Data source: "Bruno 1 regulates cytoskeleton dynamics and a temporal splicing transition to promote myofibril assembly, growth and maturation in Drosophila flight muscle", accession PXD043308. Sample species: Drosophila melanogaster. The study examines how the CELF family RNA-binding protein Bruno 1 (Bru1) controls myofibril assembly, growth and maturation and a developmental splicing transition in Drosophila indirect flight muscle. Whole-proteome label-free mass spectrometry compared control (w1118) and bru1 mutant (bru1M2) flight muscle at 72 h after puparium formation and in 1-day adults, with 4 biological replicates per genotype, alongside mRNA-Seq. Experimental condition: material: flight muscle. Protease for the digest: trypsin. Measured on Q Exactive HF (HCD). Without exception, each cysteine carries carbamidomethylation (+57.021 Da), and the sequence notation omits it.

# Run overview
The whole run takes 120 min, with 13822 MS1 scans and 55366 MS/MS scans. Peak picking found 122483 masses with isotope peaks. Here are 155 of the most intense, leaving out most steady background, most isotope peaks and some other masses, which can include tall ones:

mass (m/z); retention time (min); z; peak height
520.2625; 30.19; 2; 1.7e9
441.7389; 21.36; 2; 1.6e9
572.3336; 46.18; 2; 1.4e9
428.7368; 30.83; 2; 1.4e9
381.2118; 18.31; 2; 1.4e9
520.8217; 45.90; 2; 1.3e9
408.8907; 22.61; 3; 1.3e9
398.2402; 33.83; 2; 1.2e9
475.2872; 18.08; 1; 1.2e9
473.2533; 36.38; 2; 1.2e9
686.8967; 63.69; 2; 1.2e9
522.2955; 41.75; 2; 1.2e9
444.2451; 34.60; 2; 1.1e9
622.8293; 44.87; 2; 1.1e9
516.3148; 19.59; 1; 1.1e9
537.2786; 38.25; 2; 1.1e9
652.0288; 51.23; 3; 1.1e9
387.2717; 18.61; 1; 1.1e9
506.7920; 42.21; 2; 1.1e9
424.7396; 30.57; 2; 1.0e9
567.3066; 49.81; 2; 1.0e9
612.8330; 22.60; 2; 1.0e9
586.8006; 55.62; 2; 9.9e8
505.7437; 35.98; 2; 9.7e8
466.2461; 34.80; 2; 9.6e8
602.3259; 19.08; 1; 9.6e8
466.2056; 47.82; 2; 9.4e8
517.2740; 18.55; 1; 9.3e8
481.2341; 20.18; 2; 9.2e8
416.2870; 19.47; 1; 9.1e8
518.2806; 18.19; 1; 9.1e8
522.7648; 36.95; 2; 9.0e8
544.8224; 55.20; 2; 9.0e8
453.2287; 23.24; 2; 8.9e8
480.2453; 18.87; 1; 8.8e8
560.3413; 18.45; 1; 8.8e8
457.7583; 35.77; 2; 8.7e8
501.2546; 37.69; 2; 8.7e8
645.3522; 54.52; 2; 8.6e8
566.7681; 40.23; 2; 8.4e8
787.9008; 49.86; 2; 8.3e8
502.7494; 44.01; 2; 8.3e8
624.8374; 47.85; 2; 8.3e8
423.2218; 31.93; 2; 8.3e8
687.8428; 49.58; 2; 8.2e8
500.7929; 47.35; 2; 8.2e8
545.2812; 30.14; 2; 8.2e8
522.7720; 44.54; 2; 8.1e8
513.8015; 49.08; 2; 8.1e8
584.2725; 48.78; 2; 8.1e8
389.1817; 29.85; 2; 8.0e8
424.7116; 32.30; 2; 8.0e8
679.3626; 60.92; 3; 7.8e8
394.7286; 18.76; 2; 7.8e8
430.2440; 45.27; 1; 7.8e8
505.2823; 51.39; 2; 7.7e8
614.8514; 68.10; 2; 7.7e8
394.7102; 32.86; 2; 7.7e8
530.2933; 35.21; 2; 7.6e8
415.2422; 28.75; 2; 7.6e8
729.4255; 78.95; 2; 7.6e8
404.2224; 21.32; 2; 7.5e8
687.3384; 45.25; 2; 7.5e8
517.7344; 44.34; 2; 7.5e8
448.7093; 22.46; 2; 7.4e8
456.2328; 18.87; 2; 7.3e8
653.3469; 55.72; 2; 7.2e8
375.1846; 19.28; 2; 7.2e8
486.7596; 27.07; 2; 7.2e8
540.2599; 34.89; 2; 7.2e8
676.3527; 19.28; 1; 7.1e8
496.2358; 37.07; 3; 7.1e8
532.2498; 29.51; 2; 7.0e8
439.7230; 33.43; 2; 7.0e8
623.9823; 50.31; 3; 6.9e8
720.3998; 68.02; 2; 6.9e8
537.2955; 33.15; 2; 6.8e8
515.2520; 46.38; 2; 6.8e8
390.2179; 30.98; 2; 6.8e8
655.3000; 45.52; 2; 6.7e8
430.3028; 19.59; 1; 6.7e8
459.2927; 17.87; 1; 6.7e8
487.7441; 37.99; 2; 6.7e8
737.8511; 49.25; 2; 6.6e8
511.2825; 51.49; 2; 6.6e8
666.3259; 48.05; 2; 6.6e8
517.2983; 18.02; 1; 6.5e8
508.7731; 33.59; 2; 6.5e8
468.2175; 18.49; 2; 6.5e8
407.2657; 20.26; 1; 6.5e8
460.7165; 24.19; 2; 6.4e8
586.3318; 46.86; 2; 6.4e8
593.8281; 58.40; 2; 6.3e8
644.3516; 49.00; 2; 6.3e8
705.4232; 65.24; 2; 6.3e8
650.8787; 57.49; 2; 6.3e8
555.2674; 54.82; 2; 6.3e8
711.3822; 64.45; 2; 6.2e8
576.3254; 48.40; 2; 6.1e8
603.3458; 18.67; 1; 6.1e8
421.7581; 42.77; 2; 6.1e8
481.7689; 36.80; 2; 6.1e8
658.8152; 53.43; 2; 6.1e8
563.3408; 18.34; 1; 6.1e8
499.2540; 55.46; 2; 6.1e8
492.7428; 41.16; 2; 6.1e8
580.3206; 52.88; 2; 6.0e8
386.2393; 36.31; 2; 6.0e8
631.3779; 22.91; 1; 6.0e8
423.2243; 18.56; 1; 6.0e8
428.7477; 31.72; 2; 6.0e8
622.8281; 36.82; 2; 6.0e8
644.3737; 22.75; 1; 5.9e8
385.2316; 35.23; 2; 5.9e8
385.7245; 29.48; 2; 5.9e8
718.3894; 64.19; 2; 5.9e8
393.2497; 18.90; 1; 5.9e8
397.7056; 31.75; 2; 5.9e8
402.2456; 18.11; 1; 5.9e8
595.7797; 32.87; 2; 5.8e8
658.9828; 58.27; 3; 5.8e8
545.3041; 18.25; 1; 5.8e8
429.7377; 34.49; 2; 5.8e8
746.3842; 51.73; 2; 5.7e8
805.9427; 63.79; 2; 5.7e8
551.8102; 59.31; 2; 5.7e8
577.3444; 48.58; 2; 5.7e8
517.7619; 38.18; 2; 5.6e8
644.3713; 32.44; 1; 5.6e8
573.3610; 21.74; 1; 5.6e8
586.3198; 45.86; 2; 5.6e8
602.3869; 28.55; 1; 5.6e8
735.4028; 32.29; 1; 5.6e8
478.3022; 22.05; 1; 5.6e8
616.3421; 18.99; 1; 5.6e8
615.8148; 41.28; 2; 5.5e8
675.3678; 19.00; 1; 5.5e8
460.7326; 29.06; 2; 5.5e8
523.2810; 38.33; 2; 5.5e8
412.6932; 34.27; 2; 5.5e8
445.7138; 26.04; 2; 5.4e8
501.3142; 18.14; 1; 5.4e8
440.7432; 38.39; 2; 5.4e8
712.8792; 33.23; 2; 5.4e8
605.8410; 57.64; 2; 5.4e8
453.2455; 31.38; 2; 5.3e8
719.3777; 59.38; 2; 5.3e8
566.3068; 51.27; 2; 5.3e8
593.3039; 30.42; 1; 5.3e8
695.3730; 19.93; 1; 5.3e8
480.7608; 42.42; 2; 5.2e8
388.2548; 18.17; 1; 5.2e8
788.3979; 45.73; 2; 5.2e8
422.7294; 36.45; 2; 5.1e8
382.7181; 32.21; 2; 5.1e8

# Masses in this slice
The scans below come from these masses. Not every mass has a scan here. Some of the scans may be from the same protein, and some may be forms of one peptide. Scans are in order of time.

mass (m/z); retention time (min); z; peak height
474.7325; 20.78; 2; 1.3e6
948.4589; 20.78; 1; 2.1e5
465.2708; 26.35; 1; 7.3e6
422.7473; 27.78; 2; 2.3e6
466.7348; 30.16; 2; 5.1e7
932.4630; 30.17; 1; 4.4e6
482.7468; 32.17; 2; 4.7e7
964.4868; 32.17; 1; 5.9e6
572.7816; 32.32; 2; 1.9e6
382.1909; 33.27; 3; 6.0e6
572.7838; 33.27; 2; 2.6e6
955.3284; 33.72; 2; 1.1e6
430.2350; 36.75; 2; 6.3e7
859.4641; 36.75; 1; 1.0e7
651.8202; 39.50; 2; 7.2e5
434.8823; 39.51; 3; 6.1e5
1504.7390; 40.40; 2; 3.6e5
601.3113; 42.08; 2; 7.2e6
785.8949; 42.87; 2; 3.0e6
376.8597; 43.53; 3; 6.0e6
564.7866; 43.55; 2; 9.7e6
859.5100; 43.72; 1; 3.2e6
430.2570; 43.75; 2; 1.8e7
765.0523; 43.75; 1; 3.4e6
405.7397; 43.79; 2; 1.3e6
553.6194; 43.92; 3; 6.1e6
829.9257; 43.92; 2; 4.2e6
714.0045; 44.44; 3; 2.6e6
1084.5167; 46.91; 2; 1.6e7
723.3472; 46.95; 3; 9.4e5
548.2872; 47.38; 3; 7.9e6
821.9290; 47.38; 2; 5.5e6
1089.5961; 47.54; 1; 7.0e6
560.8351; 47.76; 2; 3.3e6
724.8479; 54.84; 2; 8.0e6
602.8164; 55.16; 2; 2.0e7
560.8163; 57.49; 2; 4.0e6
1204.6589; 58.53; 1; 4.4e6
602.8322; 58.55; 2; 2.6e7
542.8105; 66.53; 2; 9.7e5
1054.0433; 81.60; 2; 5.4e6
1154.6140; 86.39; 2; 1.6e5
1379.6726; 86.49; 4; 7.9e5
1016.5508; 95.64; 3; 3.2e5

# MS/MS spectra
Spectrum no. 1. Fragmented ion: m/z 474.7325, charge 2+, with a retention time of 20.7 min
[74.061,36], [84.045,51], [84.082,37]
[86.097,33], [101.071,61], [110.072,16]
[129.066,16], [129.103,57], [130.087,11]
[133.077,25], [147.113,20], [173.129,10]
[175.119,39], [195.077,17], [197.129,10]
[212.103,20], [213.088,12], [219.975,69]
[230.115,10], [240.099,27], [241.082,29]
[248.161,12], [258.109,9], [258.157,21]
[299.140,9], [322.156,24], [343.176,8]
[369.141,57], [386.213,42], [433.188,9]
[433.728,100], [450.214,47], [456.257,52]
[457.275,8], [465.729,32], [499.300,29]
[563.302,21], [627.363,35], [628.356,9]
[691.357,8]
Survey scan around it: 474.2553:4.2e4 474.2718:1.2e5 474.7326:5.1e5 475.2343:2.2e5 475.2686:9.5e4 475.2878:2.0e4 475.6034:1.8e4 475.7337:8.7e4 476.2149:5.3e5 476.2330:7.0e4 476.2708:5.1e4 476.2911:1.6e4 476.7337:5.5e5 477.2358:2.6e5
Ion assignments: imm. E-H2O (84.045); imm. L/I (86.097); a1 (101.071); y1 (175.119); a2 (230.115); b2-H2O (240.099); b2-NH3 (241.082); b2 (258.109); y2-CH4SO (258.157); y2 (322.156); b3-NH3 (369.141); y3-CH4SO (386.213); y3-NH3 (433.188); y3 (450.214); p-H2O 2+ (465.729); y4-CH4SO (499.300); y4 (563.302); y5-CH4SO (627.363); y5 (691.357)
Best candidate: QEQLQM[Oxidation]R
Conf.: 99%
Protein: Fat-body protein 1 (Fbp1, Q04691)

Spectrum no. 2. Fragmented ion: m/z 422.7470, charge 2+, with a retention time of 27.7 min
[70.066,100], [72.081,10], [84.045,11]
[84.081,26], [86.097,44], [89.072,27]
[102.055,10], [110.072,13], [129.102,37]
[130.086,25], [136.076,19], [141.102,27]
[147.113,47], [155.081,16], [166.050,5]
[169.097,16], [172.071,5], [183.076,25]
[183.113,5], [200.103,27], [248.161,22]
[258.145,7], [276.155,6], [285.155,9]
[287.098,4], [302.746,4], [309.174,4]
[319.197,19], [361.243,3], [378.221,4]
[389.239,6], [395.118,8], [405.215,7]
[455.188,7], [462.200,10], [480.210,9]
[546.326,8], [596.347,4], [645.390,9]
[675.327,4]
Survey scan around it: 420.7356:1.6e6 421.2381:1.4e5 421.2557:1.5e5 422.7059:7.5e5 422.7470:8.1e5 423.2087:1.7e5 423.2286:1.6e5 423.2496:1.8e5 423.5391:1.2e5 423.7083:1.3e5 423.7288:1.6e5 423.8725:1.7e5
Ion assignments: imm. V (72.081); imm. Q-NH3 (84.045); imm. K-NH3 (84.081); imm. L/I (86.097); y1-H2O (129.102); y1-NH3 (130.086); y1 (147.113); b2-NH3 (183.076); b2 (200.103); y2 (248.161); int VAN (285.155); y3 (361.243); y7-H2O 2+ (378.221); y5 (546.326); y6 (645.390)
Best candidate: AQVANLTK
Conf.: 99%
Protein: 6-phosphogluconate dehydrogenase, decarboxylating (Pgd, P41572)

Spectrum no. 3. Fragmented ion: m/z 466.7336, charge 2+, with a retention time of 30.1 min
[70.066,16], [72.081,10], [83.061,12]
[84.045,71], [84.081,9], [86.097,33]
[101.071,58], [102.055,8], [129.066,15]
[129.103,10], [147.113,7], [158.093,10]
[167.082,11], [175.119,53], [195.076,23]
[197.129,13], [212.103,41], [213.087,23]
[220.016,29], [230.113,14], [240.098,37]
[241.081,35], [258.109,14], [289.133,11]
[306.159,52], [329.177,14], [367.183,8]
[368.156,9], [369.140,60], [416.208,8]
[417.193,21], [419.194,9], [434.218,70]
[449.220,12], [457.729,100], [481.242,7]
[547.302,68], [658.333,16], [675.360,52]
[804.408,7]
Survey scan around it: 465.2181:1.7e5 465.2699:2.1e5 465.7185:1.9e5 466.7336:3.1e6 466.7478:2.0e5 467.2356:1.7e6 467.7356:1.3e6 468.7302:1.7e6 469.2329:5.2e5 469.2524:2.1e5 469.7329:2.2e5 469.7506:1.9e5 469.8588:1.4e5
Compared with scan 1, the neutral mass is about 16.00 Da lighter. Recurring here: scan 1's b2 and y1. Moved by the same mass: scan 1's y2 to 306.159, y3 to 434.218, y4 to 547.302, y5 to 675.360.
Ion assignments: imm. E-H2O (84.045); imm. L/I (86.097); a1 (101.071); imm. E (102.055); y1-NH3 (158.093); y1 (175.119); a2 (230.113); b2-H2O (240.098); b2-NH3 (241.081); b2 (258.109); y2-NH3 (289.133); y2 (306.159); b3-H2O (368.156); b3-NH3 (369.140); y3-H2O (416.208); y3-NH3 (417.193); y3 (434.218); p-H2O 2+ (457.729); b4-H2O (481.242); y4 (547.302); y5-NH3 (658.333); y5 (675.360); y6 (804.408)
Best candidate: QEQLQMR
Conf.: 99%
Protein: Fat-body protein 1 (Fbp1, Q04691)

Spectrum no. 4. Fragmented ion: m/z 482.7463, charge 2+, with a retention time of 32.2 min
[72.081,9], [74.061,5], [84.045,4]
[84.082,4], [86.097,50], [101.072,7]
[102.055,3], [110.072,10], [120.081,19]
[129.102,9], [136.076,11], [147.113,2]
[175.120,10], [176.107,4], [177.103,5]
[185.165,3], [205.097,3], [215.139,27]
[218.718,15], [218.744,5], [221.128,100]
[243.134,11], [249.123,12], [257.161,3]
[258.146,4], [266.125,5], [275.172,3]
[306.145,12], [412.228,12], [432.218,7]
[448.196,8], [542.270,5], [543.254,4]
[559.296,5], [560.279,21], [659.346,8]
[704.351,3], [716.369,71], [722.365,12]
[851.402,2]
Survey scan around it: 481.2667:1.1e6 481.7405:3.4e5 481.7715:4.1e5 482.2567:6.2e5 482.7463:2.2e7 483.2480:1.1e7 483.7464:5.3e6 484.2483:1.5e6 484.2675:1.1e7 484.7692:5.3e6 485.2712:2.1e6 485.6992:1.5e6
Ion assignments: imm. V (72.081); a1 (74.061); imm. E-H2O (84.045); imm. Q (101.072); imm. E (102.055); imm. F (120.081); y1 (175.120); int FG-CO (177.103); int FG (205.097); a2 (221.128); b2 (249.123); b3 (306.145); y3 (432.218); y4-H2O (542.270); y4-NH3 (543.254); y4 (560.279); y5 (659.346); y6 (716.369)
Best candidate: TFGVQQER
Conf.: 99%
Protein: Fat-body protein 1 (Fbp1, Q04691)

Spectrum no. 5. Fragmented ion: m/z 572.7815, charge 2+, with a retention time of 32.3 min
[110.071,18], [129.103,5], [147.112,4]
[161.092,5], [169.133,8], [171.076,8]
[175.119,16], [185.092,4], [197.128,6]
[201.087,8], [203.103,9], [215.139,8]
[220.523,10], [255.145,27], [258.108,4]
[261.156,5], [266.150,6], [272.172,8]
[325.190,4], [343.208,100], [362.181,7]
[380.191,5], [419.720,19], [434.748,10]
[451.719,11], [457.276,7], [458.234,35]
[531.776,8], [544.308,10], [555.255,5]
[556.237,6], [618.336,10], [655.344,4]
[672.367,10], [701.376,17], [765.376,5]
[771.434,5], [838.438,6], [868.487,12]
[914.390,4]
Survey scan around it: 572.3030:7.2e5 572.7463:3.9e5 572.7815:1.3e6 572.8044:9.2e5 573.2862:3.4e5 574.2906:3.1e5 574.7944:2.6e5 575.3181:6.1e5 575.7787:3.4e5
Ion assignments: imm. H (110.071); y1 (175.119); a2 (215.139); b3-H2O (362.181); b3 (380.191); y7-CH4SO 2+ (419.720); y7 2+ (451.719); y5 (618.336); y6-CH4SO (701.376); y6 (765.376)
Best candidate: EIHM[Oxidation]QMALR
Conf.: 95%
Protein: Fat-body protein 1 (Fbp1, Q04691)
Probable second peptide in the scan: TSSPVQSPVNK, 2+, precursor 572.30. Ions: y1 (147.112); y2 (261.156); y4 (457.276); y5 (544.308); y6 (672.367); y7 (771.434); y8 (868.487)

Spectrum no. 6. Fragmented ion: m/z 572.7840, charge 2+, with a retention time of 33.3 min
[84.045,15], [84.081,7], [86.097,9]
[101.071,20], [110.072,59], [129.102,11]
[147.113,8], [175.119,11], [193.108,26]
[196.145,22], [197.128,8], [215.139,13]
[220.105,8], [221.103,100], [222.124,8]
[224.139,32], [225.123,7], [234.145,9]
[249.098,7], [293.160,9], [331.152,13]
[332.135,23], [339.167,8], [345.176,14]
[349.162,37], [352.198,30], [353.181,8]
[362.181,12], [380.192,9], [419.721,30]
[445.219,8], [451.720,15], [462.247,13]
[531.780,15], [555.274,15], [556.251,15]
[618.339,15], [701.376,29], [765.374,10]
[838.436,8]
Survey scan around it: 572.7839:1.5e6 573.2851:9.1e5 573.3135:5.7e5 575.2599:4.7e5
The same precursor as scan 5. The peaks in common include that scan's b3, y1, y5, y6 and y7 2+.
Ion assignments: imm. E-H2O (84.045); imm. L/I (86.097); imm. Q (101.071); imm. H (110.072); y1 (175.119); a2 (215.139); b2-H2O (225.123); a3 (352.198); b3-H2O (362.181); b3 (380.192); y7-CH4SO 2+ (419.721); y7 2+ (451.720); y5 (618.339); y6-CH4SO (701.376); y6 (765.374); y7-CH4SO (838.436)
Best candidate: EIHM[Oxidation]QMALR
Conf.: 98%
Protein: Fat-body protein 1 (Fbp1, Q04691)

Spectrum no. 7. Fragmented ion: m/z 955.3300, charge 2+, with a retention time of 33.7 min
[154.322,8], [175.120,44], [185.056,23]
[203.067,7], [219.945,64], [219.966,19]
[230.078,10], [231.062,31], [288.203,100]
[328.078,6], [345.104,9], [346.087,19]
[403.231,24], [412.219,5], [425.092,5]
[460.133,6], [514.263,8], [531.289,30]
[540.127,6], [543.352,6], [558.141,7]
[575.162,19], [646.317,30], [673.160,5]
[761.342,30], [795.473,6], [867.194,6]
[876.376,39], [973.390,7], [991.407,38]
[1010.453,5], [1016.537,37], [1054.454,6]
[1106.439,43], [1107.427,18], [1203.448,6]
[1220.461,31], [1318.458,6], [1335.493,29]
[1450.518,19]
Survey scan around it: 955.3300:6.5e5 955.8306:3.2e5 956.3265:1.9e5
Ion assignments: y1 (175.120); a2 (203.067); int DN (230.078); b2 (231.062); y2 (288.203); b3-H2O (328.078); int DDN (345.104); b3 (346.087); y3 (403.231); b4 (460.133); y4-NH3 (514.263); y4 (531.289); b5-NH3 (558.141); b5 (575.162); y5 (646.317); b6-NH3 (673.160); y6 (761.342); y7 (876.376); y8-H2O (973.390); y8 (991.407); y9 (1106.439); y10-NH3 (1203.448); y10 (1220.461); y11-NH3 (1318.458); y11 (1335.493); y12 (1450.518)
Best candidate: DDDNDDNDDDDDQDIR
Conf.: 99%
Protein: Fat-body protein 1 (Fbp1, Q04691)

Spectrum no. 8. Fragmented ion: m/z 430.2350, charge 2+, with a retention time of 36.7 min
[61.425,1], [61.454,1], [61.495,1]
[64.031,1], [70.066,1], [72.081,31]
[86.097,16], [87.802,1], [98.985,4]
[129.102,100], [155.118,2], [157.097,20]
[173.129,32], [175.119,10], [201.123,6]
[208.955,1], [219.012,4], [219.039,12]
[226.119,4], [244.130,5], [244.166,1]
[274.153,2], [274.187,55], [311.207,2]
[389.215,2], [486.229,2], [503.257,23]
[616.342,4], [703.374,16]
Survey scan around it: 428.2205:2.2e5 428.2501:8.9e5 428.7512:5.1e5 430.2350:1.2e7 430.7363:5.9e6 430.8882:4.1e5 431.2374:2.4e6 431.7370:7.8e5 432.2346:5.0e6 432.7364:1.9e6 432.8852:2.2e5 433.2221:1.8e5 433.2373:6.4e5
Ion assignments: imm. V (72.081); imm. L/I (86.097); a2 (129.102); b2 (157.097); int SI-CO (173.129); y1 (175.119); int SI (201.123); b3-H2O (226.119); b3 (244.130); y2 (274.187); y3 (389.215); y4-NH3 (486.229); y4 (503.257); y5 (616.342); y6 (703.374)
Best candidate: GVSINDVR
Conf.: 99%
Protein: Fat-body protein 1 (Fbp1, Q04691)

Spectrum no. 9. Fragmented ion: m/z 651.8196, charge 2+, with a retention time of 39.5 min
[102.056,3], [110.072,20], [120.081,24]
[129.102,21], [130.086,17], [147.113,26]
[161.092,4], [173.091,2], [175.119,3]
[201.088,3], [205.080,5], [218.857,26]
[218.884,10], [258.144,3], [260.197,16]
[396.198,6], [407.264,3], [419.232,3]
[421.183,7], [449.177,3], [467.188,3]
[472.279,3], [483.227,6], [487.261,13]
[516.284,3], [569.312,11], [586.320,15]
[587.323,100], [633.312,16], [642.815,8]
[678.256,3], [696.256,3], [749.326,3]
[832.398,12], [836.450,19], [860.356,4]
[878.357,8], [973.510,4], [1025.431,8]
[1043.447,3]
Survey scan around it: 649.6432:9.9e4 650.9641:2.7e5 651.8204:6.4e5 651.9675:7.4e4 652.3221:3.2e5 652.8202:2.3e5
Ion assignments: a1 (102.056); imm. H (110.072); imm. F (120.081); y1-H2O (129.102); y1-NH3 (130.086); y1 (147.113); a2 (173.091); b2 (201.088); y2 (260.197); y3 (407.264); b4-H2O (449.177); b4 (467.188); y9 2+ (487.261); p-H2O 2+ (642.815); b7-H2O (678.256); b7 (696.256); y8 (836.450); b9-H2O (878.357); y9 (973.510); b10-H2O (1025.431); b10 (1043.447)
Best candidate: EAEHGGDVTFLK
Conf.: 99%
Protein: Tyrosine--tRNA ligase (TyrRS, Q9VV60)

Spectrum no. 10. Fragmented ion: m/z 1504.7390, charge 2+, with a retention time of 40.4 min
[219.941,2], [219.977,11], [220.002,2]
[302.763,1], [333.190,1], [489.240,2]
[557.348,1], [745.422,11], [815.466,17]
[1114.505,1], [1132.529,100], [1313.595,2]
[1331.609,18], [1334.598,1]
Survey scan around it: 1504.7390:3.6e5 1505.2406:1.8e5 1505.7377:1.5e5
Ion assignments: none
Best candidate: not identified

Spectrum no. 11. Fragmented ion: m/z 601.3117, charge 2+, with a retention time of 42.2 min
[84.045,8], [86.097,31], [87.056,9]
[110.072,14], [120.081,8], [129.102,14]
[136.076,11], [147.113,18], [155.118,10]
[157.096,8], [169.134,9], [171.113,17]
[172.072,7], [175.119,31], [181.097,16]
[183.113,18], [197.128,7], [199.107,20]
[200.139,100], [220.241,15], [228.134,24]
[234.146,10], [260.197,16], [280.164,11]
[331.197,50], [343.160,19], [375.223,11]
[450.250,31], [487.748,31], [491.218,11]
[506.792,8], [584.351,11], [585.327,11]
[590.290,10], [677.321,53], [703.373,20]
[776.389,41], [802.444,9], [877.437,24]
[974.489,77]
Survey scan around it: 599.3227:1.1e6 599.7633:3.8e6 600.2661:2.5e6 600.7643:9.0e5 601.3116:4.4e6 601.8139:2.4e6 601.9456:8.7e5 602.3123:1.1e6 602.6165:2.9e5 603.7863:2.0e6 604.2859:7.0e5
Ion assignments: imm. L/I (86.097); a1 (87.056); int PT-CO (171.113); y1 (175.119); int PT-H2O (181.097); int PT (199.107); a2 (200.139); b2 (228.134); y9 2+ (487.748); y4 (491.218); y5 (590.290); y6 (677.321); y7 (776.389); y8 (877.437); y9 (974.489)
Best candidate: NLPTVSVNSDR
Conf.: 99%
Protein: Fat-body protein 1 (Fbp1, Q04691)

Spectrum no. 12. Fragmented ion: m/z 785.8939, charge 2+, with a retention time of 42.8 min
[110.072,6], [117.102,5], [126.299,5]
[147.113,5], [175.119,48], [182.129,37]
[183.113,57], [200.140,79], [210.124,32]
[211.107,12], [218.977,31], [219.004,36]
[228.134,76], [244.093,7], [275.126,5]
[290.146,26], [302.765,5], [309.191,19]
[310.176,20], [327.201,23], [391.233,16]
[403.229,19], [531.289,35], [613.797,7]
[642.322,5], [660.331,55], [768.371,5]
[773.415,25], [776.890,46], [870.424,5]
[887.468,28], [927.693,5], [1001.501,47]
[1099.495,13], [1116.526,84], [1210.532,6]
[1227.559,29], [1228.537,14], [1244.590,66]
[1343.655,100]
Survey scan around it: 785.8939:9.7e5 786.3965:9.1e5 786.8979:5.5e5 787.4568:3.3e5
Ion assignments: y1 (175.119); a2 (200.140); b2-H2O (210.124); b2-NH3 (211.107); b2 (228.134); int QD (244.093); y2 (290.146); b3-H2O (309.191); b3-NH3 (310.176); b3 (327.201); y3 (403.229); y4 (531.289); y10-H2O 2+ (613.797); y5-H2O (642.322); y5 (660.331); y6 (773.415); p-H2O 2+ (776.890); y7-NH3 (870.424); y8 (1001.501); y9-NH3 (1099.495); y9 (1116.526); y10-NH3 (1227.559); y10 (1244.590); y11 (1343.655)
Best candidate: QVVQDNNIEQIDR
Conf.: 99%
Protein: Fat-body protein 1 (Fbp1, Q04691)

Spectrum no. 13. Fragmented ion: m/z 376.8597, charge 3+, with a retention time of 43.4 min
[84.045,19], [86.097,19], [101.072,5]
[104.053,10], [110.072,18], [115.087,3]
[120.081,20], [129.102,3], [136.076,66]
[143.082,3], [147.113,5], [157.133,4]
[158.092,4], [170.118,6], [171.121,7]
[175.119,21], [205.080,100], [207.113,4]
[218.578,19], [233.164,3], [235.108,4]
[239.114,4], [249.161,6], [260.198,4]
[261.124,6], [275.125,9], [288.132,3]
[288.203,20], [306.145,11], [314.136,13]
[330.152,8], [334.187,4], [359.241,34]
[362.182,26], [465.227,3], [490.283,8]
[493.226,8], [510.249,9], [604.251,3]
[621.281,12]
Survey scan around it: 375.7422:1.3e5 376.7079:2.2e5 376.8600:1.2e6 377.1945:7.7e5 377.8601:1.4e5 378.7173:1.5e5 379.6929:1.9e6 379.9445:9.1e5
Ion assignments: imm. E-H2O (84.045); imm. L/I (86.097); imm. Q (101.072); imm. M (104.053); imm. H (110.072); y1-NH3 (158.092); y1 (175.119); y2 (288.203); y3 (359.241); b3-H2O (362.182); y4 (490.283); b4-H2O (493.226); int IHMQ (510.249); b5-H2O (621.281)
Best candidate: EIHMQMALR
Conf.: 99%
Protein: Fat-body protein 1 (Fbp1, Q04691)

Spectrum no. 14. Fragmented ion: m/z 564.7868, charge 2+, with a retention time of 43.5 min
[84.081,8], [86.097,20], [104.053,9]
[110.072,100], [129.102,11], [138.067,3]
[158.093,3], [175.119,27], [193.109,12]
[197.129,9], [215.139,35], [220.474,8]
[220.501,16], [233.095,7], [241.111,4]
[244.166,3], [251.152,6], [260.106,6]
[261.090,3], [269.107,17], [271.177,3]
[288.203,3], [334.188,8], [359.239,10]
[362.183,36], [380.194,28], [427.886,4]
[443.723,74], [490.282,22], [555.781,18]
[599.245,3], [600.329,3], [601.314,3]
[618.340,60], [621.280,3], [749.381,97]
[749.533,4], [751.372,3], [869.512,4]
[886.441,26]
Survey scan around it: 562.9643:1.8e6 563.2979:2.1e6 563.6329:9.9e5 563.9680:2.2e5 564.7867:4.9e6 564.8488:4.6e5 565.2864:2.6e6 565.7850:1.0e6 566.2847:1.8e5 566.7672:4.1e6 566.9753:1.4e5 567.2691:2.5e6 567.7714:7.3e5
The same neutral mass as scan 13, at another charge and at about the same time. Shared peaks include scan 13's y1, y2, y3 and y4.
Ion assignments: imm. L/I (86.097); imm. M (104.053); imm. H (110.072); y1-NH3 (158.093); y1 (175.119); a2 (215.139); int HM-CO (241.111); int IH (251.152); int MQ (260.106); int HM (269.107); y2-NH3 (271.177); y2 (288.203); y3 (359.239); b3-H2O (362.183); b3 (380.194); y7 2+ (443.723); y4 (490.282); p-H2O 2+ (555.781); y5-NH3 (601.314); y5 (618.340); b5-H2O (621.280); y6 (749.381); y7 (886.441)
Best candidate: EIHMQMALR
Conf.: 99%
Protein: Fat-body protein 1 (Fbp1, Q04691)

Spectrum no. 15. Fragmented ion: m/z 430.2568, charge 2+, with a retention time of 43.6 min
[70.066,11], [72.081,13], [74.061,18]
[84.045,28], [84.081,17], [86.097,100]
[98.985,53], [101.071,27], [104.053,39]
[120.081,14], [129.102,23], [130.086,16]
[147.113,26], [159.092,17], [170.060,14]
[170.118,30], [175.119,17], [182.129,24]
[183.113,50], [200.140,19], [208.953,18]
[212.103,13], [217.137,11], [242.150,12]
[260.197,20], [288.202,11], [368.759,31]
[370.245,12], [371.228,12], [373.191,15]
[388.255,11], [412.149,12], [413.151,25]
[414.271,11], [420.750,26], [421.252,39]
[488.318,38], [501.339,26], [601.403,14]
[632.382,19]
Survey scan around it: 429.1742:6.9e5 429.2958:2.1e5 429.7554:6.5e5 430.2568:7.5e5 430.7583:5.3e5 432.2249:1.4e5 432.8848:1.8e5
Ion assignments: imm. V (72.081); imm. Q-NH3 (84.045); imm. K-NH3 (84.081); imm. L/I (86.097); a1 (101.071); imm. M (104.053); y1-H2O (129.102); y1-NH3 (130.086); y1 (147.113); a2 (200.140); y2 (260.197); y3-H2O (370.245); y3-NH3 (371.228); int MLQ (373.191); y3 (388.255); p-H2O 2+ (421.252); y4 (501.339); y5 (632.382)
Best candidate: QVMLQLK
Conf.: 99%
Protein: Fat-body protein 1 (Fbp1, Q04691)

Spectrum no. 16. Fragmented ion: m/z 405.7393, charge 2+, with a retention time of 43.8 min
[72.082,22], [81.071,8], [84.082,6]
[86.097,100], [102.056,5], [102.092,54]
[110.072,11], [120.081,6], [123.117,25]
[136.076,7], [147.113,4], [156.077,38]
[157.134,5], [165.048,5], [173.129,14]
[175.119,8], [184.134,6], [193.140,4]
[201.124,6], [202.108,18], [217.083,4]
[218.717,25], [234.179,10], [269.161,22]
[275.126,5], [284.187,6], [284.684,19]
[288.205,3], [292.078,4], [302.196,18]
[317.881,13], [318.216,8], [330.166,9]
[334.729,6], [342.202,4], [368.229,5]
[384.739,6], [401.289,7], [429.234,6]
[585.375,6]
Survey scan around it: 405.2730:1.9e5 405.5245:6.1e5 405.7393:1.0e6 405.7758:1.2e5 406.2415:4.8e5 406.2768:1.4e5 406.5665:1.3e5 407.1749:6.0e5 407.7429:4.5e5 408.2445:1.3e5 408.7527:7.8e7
Ion assignments: imm. V (72.082); imm. L/I (86.097); imm. E (102.056); imm. H (110.072); y1 (156.077); a2 (173.129); b2 (201.124); int SE (217.083); y2 (269.161); b3 (330.166); int EIV (342.202); y3 (368.229); int SEIV (429.234)
Best candidate: LSEIVLH
Conf.: 95%
Protein: Fat-body protein 1 (Fbp1, Q04691)

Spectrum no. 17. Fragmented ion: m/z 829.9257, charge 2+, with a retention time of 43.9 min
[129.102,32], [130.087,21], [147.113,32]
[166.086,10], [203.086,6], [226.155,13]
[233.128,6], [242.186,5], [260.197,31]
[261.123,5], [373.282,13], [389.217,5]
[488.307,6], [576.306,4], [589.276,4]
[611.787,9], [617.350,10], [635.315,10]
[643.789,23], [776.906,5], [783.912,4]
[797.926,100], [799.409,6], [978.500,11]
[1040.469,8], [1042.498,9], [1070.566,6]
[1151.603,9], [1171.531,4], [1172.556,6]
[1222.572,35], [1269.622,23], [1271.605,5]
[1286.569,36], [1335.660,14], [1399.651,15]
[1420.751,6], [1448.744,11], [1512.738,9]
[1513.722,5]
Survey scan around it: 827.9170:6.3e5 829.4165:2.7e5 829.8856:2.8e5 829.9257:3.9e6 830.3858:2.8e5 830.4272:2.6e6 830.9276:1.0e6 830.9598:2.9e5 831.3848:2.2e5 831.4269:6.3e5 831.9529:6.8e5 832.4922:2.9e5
Ion assignments: y1-H2O (129.102); y1-NH3 (130.087); y1 (147.113); y2-H2O (242.186); y2 (260.197); y3 (373.282); y4 (488.307); b5 (589.276); y5 (617.350); b11 2+ (643.789); p-CH4SO 2+ (797.926); b7 (799.409); b9-CH4SO (978.500); b9 (1042.498); y9 (1070.566); b10 (1171.531); b11-CH4SO (1222.572); b11 (1286.569); b12-CH4SO (1335.660); b12 (1399.651); b13-CH4SO (1448.744); b13 (1512.738)
Best candidate: VM[Oxidation]GERPIQDEDILK
Conf.: 99%
Protein: Fat-body protein 1 (Fbp1, Q04691)

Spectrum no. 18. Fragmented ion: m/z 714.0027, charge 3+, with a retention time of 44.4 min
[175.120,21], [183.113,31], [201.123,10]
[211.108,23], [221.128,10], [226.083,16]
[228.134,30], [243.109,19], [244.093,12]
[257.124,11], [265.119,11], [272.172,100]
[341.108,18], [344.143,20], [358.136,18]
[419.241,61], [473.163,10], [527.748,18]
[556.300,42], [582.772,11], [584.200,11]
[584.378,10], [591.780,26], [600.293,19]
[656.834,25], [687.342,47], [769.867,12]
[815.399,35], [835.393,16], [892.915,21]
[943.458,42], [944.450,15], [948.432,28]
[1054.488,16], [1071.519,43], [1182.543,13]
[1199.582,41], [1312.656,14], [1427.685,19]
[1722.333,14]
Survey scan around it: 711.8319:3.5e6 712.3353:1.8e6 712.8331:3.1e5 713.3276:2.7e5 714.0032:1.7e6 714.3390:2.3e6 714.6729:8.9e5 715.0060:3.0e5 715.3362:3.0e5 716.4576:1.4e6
Ion assignments: y1 (175.120); b2-NH3 (211.108); b2 (228.134); int NQ (243.109); int QD (244.093); int QQ (257.124); y2 (272.172); int NQD (358.136); y3 (419.241); int DNQD (473.163); y8-NH3 2+ (527.748); y4 (556.300); y9-NH3 2+ (591.780); y9 2+ (600.293); y10 2+ (656.834); y5 (687.342); y12-NH3 2+ (769.867); y6 (815.399); y13 2+ (835.393); y14 2+ (892.915); y7 (943.458); y15-NH3 2+ (948.432); y8-NH3 (1054.488); y8 (1071.519); y9-NH3 (1182.543); y9 (1199.582); y10 (1312.656); y11 (1427.685)
Best candidate: LNQDNQDIQQQQMHFPR
Conf.: 99%
Protein: Fat-body protein 1 (Fbp1, Q04691)

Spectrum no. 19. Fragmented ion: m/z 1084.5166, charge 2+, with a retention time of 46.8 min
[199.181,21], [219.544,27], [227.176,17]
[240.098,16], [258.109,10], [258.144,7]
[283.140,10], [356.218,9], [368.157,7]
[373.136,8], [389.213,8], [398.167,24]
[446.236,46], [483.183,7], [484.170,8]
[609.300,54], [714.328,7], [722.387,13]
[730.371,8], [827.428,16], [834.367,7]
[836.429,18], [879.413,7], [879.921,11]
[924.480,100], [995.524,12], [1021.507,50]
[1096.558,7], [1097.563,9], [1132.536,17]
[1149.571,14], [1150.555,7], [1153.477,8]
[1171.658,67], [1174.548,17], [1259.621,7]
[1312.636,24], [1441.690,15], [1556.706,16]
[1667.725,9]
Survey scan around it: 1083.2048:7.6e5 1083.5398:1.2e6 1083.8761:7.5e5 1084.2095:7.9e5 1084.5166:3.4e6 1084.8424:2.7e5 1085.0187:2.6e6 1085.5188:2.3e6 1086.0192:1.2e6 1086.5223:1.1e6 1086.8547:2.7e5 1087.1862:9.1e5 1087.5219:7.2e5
Ion assignments: a2 (199.181); b2 (227.176); int EQ-H2O (240.098); int EQ (258.109); y2-NH3 (258.144); b3 (356.218); int QDE (373.136); y3 (389.213); y4 (446.236); y5 (609.300); y6 (722.387); y14-NH3 2+ (834.367); y7 (836.429); y9 (1021.507); y10-NH3 (1132.536); y10 (1149.571); y11 (1312.636); y12 (1441.690); y13 (1556.706); y14-NH3 (1667.725)
Best candidate: LLEQQDEYQGQNIYGNQK
Conf.: 99%
Protein: Fat-body protein 1 (Fbp1, Q04691)

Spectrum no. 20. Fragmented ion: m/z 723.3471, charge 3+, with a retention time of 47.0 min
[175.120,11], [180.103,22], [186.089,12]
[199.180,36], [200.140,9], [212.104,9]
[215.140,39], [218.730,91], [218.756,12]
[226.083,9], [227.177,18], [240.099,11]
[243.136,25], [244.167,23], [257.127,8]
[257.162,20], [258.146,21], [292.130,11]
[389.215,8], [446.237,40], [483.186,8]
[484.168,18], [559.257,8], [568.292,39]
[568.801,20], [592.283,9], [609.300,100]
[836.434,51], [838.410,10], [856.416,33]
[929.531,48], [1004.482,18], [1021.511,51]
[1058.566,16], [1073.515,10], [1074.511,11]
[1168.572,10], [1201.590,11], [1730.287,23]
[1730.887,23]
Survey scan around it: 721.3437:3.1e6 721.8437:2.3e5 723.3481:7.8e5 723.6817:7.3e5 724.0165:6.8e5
The same neutral mass as scan 19, at another charge and at about the same time. Recurring here: that scan's b2, y3, y4, y5, y7 and y9.
Ion assignments: int QG (186.089); a2 (199.180); int LE-CO (215.140); b2 (227.177); int LE (243.136); int QQ (257.127); y2-H2O (257.162); y2-NH3 (258.146); int YQ (292.130); y3 (389.215); y4 (446.237); y5 (609.300); y7 (836.434); b7 (856.416); y9-NH3 (1004.482); y9 (1021.511)
Best candidate: LLEQQDEYQGQNIYGNQK
Conf.: 90%
Protein: Fat-body protein 1 (Fbp1, Q04691)

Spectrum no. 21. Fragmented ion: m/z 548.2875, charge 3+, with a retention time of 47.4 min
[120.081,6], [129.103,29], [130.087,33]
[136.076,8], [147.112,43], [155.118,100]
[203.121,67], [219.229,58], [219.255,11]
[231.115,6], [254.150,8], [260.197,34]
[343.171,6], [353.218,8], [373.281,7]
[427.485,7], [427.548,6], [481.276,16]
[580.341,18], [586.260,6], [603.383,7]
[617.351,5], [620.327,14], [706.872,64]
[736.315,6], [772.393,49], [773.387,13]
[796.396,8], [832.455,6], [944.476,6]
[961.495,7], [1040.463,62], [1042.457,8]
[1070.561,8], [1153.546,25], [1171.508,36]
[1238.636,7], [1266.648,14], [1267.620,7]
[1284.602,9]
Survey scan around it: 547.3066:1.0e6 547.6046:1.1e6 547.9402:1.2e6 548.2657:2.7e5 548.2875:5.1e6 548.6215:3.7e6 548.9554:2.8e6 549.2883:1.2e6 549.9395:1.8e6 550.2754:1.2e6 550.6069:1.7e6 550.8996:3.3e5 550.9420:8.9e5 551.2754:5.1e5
Compared with scan 17, this peptide measures about 16.00 Da lighter. Shared peaks include that scan's y1, y2, y3, y5 and y9.
Ion assignments: y1-H2O (129.103); y1-NH3 (130.087); y1 (147.112); a2 (203.121); b2 (231.115); y2 (260.197); int GER (343.171); y3 (373.281); y5 (617.351); y12 2+ (706.872); y13 2+ (772.393); y9 (1070.561)
Best candidate: VMGERPIQDEDILK
Conf.: 99%
Protein: Fat-body protein 1 (Fbp1, Q04691)

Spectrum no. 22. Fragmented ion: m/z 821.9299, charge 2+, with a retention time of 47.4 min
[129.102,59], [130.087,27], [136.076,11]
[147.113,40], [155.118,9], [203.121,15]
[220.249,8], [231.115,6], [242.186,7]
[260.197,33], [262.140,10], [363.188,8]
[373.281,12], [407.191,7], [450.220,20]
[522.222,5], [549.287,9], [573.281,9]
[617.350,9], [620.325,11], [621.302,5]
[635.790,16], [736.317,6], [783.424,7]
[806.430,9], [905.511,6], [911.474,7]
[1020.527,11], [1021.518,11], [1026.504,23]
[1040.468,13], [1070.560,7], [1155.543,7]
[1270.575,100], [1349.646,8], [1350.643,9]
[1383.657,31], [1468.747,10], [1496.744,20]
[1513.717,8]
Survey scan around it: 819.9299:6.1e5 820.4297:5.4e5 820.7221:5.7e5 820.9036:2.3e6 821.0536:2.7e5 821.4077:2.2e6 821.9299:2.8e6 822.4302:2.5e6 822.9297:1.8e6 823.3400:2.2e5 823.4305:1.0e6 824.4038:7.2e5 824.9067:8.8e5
The same neutral mass as scan 21, in a different charge state and at about the same time. Recurring here: scan 21's b2, y1, y2, y3 and y5.
Ion assignments: y1-H2O (129.102); y1-NH3 (130.087); y1 (147.113); a2 (203.121); b2 (231.115); y2-H2O (242.186); y2 (260.197); y3 (373.281); b5 (573.281); y5 (617.350); b11 2+ (635.790); b7 (783.424); b8 (911.474); b9 (1026.504); b10 (1155.543); b11 (1270.575); b12 (1383.657); a13 (1468.747); b13 (1496.744)
Best candidate: VMGERPIQDEDILK
Conf.: 99%
Protein: Fat-body protein 1 (Fbp1, Q04691)
Probable second peptide in the scan: KYDDVDVSVAVSTDK, 2+, precursor 820.90. Ions: y2 (262.140); y3 (363.188); b3 (407.191); y4 (450.220); b4 (522.222); y5 (549.287); y6 (620.325); b6 (736.317); y8 (806.430); y10 (1020.527); y13 (1349.646)

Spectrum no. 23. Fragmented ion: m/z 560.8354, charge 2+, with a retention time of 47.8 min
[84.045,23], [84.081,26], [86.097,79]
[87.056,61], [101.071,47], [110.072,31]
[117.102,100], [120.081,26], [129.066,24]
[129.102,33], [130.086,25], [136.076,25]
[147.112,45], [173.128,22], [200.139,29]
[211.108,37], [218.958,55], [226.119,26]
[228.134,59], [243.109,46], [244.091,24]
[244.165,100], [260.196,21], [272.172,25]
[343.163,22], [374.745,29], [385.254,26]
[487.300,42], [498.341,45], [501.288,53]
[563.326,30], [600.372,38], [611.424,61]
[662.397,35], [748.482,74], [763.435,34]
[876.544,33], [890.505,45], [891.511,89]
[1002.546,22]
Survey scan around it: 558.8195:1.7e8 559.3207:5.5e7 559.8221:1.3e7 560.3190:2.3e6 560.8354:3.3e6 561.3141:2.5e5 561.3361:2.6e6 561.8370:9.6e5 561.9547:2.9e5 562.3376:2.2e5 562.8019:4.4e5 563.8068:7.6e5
Ion assignments: imm. Q-NH3 (84.045); imm. L/I (86.097); imm. Q (101.071); imm. H (110.072); imm. F (120.081); y2 (272.172); y6 2+ (374.745); y3 (385.254); y8 2+ (487.300); y4 (498.341); y5 (611.424); y6 (748.482); y7 (876.544)
Best candidate: FPQHLLLPR
Conf.: 99%
Protein: Fat-body protein 1 (Fbp1, Q04691)

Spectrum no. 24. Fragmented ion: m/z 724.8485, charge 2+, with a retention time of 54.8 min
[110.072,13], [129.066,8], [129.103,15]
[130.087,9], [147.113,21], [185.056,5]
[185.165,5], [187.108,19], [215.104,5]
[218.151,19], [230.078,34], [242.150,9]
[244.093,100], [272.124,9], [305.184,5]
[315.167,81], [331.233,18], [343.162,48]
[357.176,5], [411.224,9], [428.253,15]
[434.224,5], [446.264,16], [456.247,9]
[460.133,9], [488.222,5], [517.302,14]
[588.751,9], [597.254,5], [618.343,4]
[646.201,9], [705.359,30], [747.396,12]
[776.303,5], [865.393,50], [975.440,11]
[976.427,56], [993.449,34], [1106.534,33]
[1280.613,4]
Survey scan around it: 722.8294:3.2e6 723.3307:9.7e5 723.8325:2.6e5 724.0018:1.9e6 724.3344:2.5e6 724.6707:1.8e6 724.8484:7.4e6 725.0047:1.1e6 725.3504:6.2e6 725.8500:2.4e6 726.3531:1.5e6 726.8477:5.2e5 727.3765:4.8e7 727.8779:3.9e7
Ion assignments: b2 (129.066); y1-H2O (129.103); y1-NH3 (130.087); y1 (147.113); int DV-CO (187.108); int DV (215.104); y2 (218.151); int IQ (242.150); b3 (244.093); int GDV (272.124); a4 (315.167); y3 (331.233); b4 (343.162); y4-H2O (428.253); y4 (446.264); b5 (456.247); y9-H2O 2+ (488.222); y5 (517.302); y7 (705.359); y8 (865.393); y9-H2O (975.440); y9-NH3 (976.427); y9 (993.449); y10 (1106.534)
Best candidate: AGDVIQCGMADLAK
Conf.: 99%
Protein: oxaloacetate tautomerase (Q1EC44)

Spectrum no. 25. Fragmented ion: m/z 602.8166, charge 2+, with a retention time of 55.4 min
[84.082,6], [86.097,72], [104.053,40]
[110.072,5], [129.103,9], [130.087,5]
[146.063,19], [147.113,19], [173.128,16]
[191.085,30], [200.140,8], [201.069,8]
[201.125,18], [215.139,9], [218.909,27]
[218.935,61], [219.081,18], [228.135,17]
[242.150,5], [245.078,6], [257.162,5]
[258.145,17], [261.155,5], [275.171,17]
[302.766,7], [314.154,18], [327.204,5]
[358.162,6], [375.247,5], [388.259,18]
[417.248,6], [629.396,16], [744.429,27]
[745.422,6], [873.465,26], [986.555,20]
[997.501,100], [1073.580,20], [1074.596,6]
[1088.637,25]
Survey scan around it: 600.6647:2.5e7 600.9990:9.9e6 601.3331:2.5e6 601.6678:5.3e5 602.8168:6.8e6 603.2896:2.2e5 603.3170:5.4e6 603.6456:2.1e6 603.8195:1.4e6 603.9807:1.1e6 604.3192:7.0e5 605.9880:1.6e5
Ion assignments: imm. K-NH3 (84.082); imm. L/I (86.097); imm. M (104.053); y1-H2O (129.103); y1-NH3 (130.087); y1 (147.113); int SL-CO (173.128); a2 (191.085); b2-H2O (201.069); int SL (201.125); b2 (219.081); int LQ (242.150); int ED (245.078); y2-H2O (257.162); y2-NH3 (258.145); y2 (275.171); b3-H2O (314.154); int LED (358.162); y3 (388.259); y5 (629.396); y6 (744.429); y7 (873.465); y8 (986.555); y9 (1073.580)
Best candidate: MSLEDLQLQK
Conf.: 99%
Protein: Fat-body protein 1 (Fbp1, Q04691)

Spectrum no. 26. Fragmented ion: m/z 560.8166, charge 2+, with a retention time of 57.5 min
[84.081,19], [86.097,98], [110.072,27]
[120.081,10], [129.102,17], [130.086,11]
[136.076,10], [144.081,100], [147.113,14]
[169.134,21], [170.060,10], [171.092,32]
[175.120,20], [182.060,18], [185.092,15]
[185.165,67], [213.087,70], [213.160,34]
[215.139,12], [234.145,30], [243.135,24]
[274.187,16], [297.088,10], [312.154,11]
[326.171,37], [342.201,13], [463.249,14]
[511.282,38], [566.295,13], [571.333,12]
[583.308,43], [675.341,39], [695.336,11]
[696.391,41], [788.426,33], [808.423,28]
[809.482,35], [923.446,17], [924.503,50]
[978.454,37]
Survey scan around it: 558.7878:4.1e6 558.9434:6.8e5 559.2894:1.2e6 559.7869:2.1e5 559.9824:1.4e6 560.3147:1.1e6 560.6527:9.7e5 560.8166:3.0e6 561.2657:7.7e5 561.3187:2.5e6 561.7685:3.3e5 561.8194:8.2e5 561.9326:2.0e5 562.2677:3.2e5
Ion assignments: imm. K-NH3 (84.081); imm. L/I (86.097); y1-H2O (129.102); y1-NH3 (130.086); imm. Y (136.076); y1 (147.113); a2 (169.134); y2 (234.145); b3 (312.154); int PDI (326.171); int DII (342.201); y9 2+ (511.282); y5 (583.308); y6 (696.391); b7 (788.426); y7 (809.482); y8 (924.503)
Best candidate: VPDIISYVSK
Conf.: 99%
Protein: oxaloacetate tautomerase (Q1EC44)

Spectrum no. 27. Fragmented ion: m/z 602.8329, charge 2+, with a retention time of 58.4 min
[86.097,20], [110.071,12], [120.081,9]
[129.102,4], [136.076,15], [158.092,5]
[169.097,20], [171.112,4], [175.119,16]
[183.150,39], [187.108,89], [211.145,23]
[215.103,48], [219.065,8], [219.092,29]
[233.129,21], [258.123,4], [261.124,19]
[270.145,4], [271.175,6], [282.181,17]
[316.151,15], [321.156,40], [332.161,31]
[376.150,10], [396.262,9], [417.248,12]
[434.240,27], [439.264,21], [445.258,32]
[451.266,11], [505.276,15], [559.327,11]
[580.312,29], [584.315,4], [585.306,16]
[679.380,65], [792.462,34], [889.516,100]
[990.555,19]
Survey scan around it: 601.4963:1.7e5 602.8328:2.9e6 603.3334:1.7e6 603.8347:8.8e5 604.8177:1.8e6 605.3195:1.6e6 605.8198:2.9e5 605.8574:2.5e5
Ion assignments: imm. L/I (86.097); imm. Y (136.076); y1-NH3 (158.092); y1 (175.119); int PL-CO (183.150); a2 (187.108); int PL (211.145); b2 (215.103); b3 (316.151); y2-NH3 (321.156); y3-NH3 (434.240); y7 2+ (445.258); y3 (451.266); y4 (580.312); y5 (679.380); y6 (792.462); y7 (889.516); y8 (990.555)
Best candidate: DVTPLVEIYR
Conf.: 99%
Protein: Fat-body protein 1 (Fbp1, Q04691)

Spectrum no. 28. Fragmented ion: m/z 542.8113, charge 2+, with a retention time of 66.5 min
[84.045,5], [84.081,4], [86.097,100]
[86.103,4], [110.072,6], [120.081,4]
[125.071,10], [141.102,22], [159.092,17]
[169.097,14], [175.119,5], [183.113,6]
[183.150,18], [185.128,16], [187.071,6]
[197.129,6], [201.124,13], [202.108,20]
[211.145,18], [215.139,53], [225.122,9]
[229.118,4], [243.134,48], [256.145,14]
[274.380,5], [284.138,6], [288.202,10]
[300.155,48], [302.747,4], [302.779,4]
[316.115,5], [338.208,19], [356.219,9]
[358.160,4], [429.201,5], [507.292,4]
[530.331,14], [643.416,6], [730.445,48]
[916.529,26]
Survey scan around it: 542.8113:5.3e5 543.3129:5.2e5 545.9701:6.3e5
Ion assignments: imm. E-H2O (84.045); imm. L/I (86.097); a2 (141.102); imm. W (159.092); b2 (169.097); y1 (175.119); int SL-H2O (183.113); int SL (201.124); int LE-CO (215.139); int LE-H2O (225.122); int LE (243.134); int PW-CO (256.145); int PW (284.138); y2 (288.202); int LLE-H2O (338.208); int LLE (356.219); y8 2+ (507.292); y4 (530.331); y5 (643.416); y6 (730.445); y7 (916.529)
Best candidate: APWSLLELR
Conf.: 99%
Protein: Tyrosine--tRNA ligase (TyrRS, Q9VV60)

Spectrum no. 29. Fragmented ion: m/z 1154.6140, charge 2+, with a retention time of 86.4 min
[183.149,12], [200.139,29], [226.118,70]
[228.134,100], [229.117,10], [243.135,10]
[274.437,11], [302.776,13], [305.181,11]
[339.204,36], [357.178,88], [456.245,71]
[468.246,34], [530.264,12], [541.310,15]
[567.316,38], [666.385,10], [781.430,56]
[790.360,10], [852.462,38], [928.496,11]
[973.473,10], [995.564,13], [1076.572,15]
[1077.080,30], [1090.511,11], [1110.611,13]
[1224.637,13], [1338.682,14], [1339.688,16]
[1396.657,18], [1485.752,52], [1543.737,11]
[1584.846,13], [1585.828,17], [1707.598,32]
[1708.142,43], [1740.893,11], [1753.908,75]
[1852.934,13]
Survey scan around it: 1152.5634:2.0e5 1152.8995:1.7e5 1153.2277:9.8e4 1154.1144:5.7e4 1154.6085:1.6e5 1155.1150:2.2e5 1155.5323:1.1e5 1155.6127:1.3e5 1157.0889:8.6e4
Ion assignments: a2 (200.139); b2 (228.134); int EV (229.117); int LE (243.135); b3 (357.178); b4 (456.245); int PLFGD (530.264); y6 (781.430); y7 (852.462); y9-NH3 (1076.572); y10 (1224.637); y11 (1339.688); y13 (1543.737); y15 (1753.908); y16 (1852.934)
Best candidate: NLEVVPLFGDMQIAPFNYIK
Conf.: 90%
Protein: Cytoplasmic FMR1-interacting protein (Cyfip, Q9VF87)

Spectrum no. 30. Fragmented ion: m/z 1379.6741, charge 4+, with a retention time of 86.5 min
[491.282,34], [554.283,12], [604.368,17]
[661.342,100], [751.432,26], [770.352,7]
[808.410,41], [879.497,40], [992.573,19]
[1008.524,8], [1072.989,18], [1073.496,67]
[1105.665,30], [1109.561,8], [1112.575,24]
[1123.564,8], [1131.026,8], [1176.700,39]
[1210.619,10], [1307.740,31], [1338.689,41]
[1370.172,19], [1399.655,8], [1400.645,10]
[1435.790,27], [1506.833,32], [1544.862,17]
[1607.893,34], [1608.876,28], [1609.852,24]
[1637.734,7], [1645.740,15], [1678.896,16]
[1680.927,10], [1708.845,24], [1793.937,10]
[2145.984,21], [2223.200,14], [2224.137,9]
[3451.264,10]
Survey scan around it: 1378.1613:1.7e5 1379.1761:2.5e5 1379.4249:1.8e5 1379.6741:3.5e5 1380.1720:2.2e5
Ion assignments: none
Best candidate: none found

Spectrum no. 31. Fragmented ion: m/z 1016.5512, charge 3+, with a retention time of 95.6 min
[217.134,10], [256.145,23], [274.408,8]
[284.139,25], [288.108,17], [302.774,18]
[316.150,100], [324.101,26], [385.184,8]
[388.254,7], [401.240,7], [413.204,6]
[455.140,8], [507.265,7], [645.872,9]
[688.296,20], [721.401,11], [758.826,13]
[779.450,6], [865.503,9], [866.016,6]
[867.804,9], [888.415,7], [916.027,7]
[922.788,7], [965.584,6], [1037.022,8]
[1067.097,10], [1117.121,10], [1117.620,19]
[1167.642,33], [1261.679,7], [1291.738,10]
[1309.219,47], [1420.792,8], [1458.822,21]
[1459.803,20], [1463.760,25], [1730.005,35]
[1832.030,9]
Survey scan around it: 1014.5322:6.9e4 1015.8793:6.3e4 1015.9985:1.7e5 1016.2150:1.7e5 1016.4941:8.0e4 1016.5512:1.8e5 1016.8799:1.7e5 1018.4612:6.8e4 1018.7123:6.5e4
Ion assignments: int PW-CO (256.145); int PW (284.139); b3 (316.150); int PWT (385.184); y3 (388.254); int DVTP (413.204); int PWTTSD (688.296); y14 2+ (865.503); y15 2+ (916.027); y19 2+ (1117.121); y19 2+ isotope (1117.620); y20 2+ (1167.642); y10 (1291.738); y22 2+ (1309.219); y11 (1420.792); y14 (1730.005)
Best candidate: SIDIPWTTSDVTPLVEIYRQVMLQLK selected as M+2
Conf.: 90%
Protein: Fat-body protein 1 (Fbp1, Q04691)

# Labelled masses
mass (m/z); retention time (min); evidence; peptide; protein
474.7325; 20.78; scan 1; QEQLQM[Oxidation]R; Fbp1
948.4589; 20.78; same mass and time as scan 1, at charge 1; QEQLQM[Oxidation]R; Fbp1
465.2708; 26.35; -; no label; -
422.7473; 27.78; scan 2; AQVANLTK; Pgd
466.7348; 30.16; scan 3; QEQLQMR; Fbp1
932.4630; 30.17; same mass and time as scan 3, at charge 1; QEQLQMR; Fbp1
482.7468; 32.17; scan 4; TFGVQQER; Fbp1
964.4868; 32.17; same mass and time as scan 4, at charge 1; TFGVQQER; Fbp1
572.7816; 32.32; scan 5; EIHM[Oxidation]QMALR; Fbp1
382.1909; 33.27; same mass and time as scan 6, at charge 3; EIHM[Oxidation]QMALR; Fbp1
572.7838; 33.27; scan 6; EIHM[Oxidation]QMALR; Fbp1
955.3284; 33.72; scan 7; DDDNDDNDDDDDQDIR; Fbp1
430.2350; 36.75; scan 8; GVSINDVR; Fbp1
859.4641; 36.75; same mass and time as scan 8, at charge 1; GVSINDVR; Fbp1
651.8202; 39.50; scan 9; EAEHGGDVTFLK; TyrRS
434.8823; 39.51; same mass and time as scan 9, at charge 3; EAEHGGDVTFLK; TyrRS
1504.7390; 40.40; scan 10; no label; -
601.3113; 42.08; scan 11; NLPTVSVNSDR; Fbp1
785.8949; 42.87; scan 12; QVVQDNNIEQIDR; Fbp1
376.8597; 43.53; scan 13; EIHMQMALR; Fbp1
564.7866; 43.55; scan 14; EIHMQMALR; Fbp1
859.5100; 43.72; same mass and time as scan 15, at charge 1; QVMLQLK; Fbp1
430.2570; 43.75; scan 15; QVMLQLK; Fbp1
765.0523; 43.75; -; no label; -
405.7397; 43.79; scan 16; LSEIVLH; Fbp1
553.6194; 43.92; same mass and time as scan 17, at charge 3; VM[Oxidation]GERPIQDEDILK; Fbp1
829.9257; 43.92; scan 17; VM[Oxidation]GERPIQDEDILK; Fbp1
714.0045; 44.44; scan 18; LNQDNQDIQQQQMHFPR; Fbp1
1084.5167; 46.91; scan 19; LLEQQDEYQGQNIYGNQK; Fbp1
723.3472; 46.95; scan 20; LLEQQDEYQGQNIYGNQK; Fbp1
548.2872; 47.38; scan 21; VMGERPIQDEDILK; Fbp1
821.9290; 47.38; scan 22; VMGERPIQDEDILK; Fbp1
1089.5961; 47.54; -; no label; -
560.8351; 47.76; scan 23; FPQHLLLPR; Fbp1
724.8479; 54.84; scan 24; AGDVIQCGMADLAK; oxaloacetate tautomerase (Q1EC44)
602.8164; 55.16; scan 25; MSLEDLQLQK; Fbp1
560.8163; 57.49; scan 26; VPDIISYVSK; oxaloacetate tautomerase (Q1EC44)
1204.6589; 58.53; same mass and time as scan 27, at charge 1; DVTPLVEIYR; Fbp1
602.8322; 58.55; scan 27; DVTPLVEIYR; Fbp1
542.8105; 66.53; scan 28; APWSLLELR; TyrRS
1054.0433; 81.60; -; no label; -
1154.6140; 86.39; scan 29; NLEVVPLFGDMQIAPFNYIK; Cyfip
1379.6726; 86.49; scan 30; no label; -
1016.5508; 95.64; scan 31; SIDIPWTTSDVTPLVEIYRQVMLQLK selected as M+2; Fbp1

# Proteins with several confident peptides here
- Scans 1, 3, 4, 5, 6, 7, 8, 11, 12, 13, 14, 15, 16, 17, 18, 19, 20, 21, 22, 23, 25, 27 and 31: 16 peptides of Fat-body protein 1 (Fbp1, Q04691). These scans cover residues 33-42, 219-227, 332-349, 359-374, 396-406, 474-481, 506-522, 533-546, 614-620, 735-747, 783-797, 901-926 and 946-954 of its 1029 residues.
- Scans 9 and 28: 2 peptides of Tyrosine--tRNA ligase (TyrRS, Q9VV60). These scans cover residues 84-92 and 282-293 of its 525 residues.
- Scans 24 and 26: 2 peptides of oxaloacetate tautomerase (Q1EC44). These scans cover residues 183-192 and 215-228 of its 236 residues.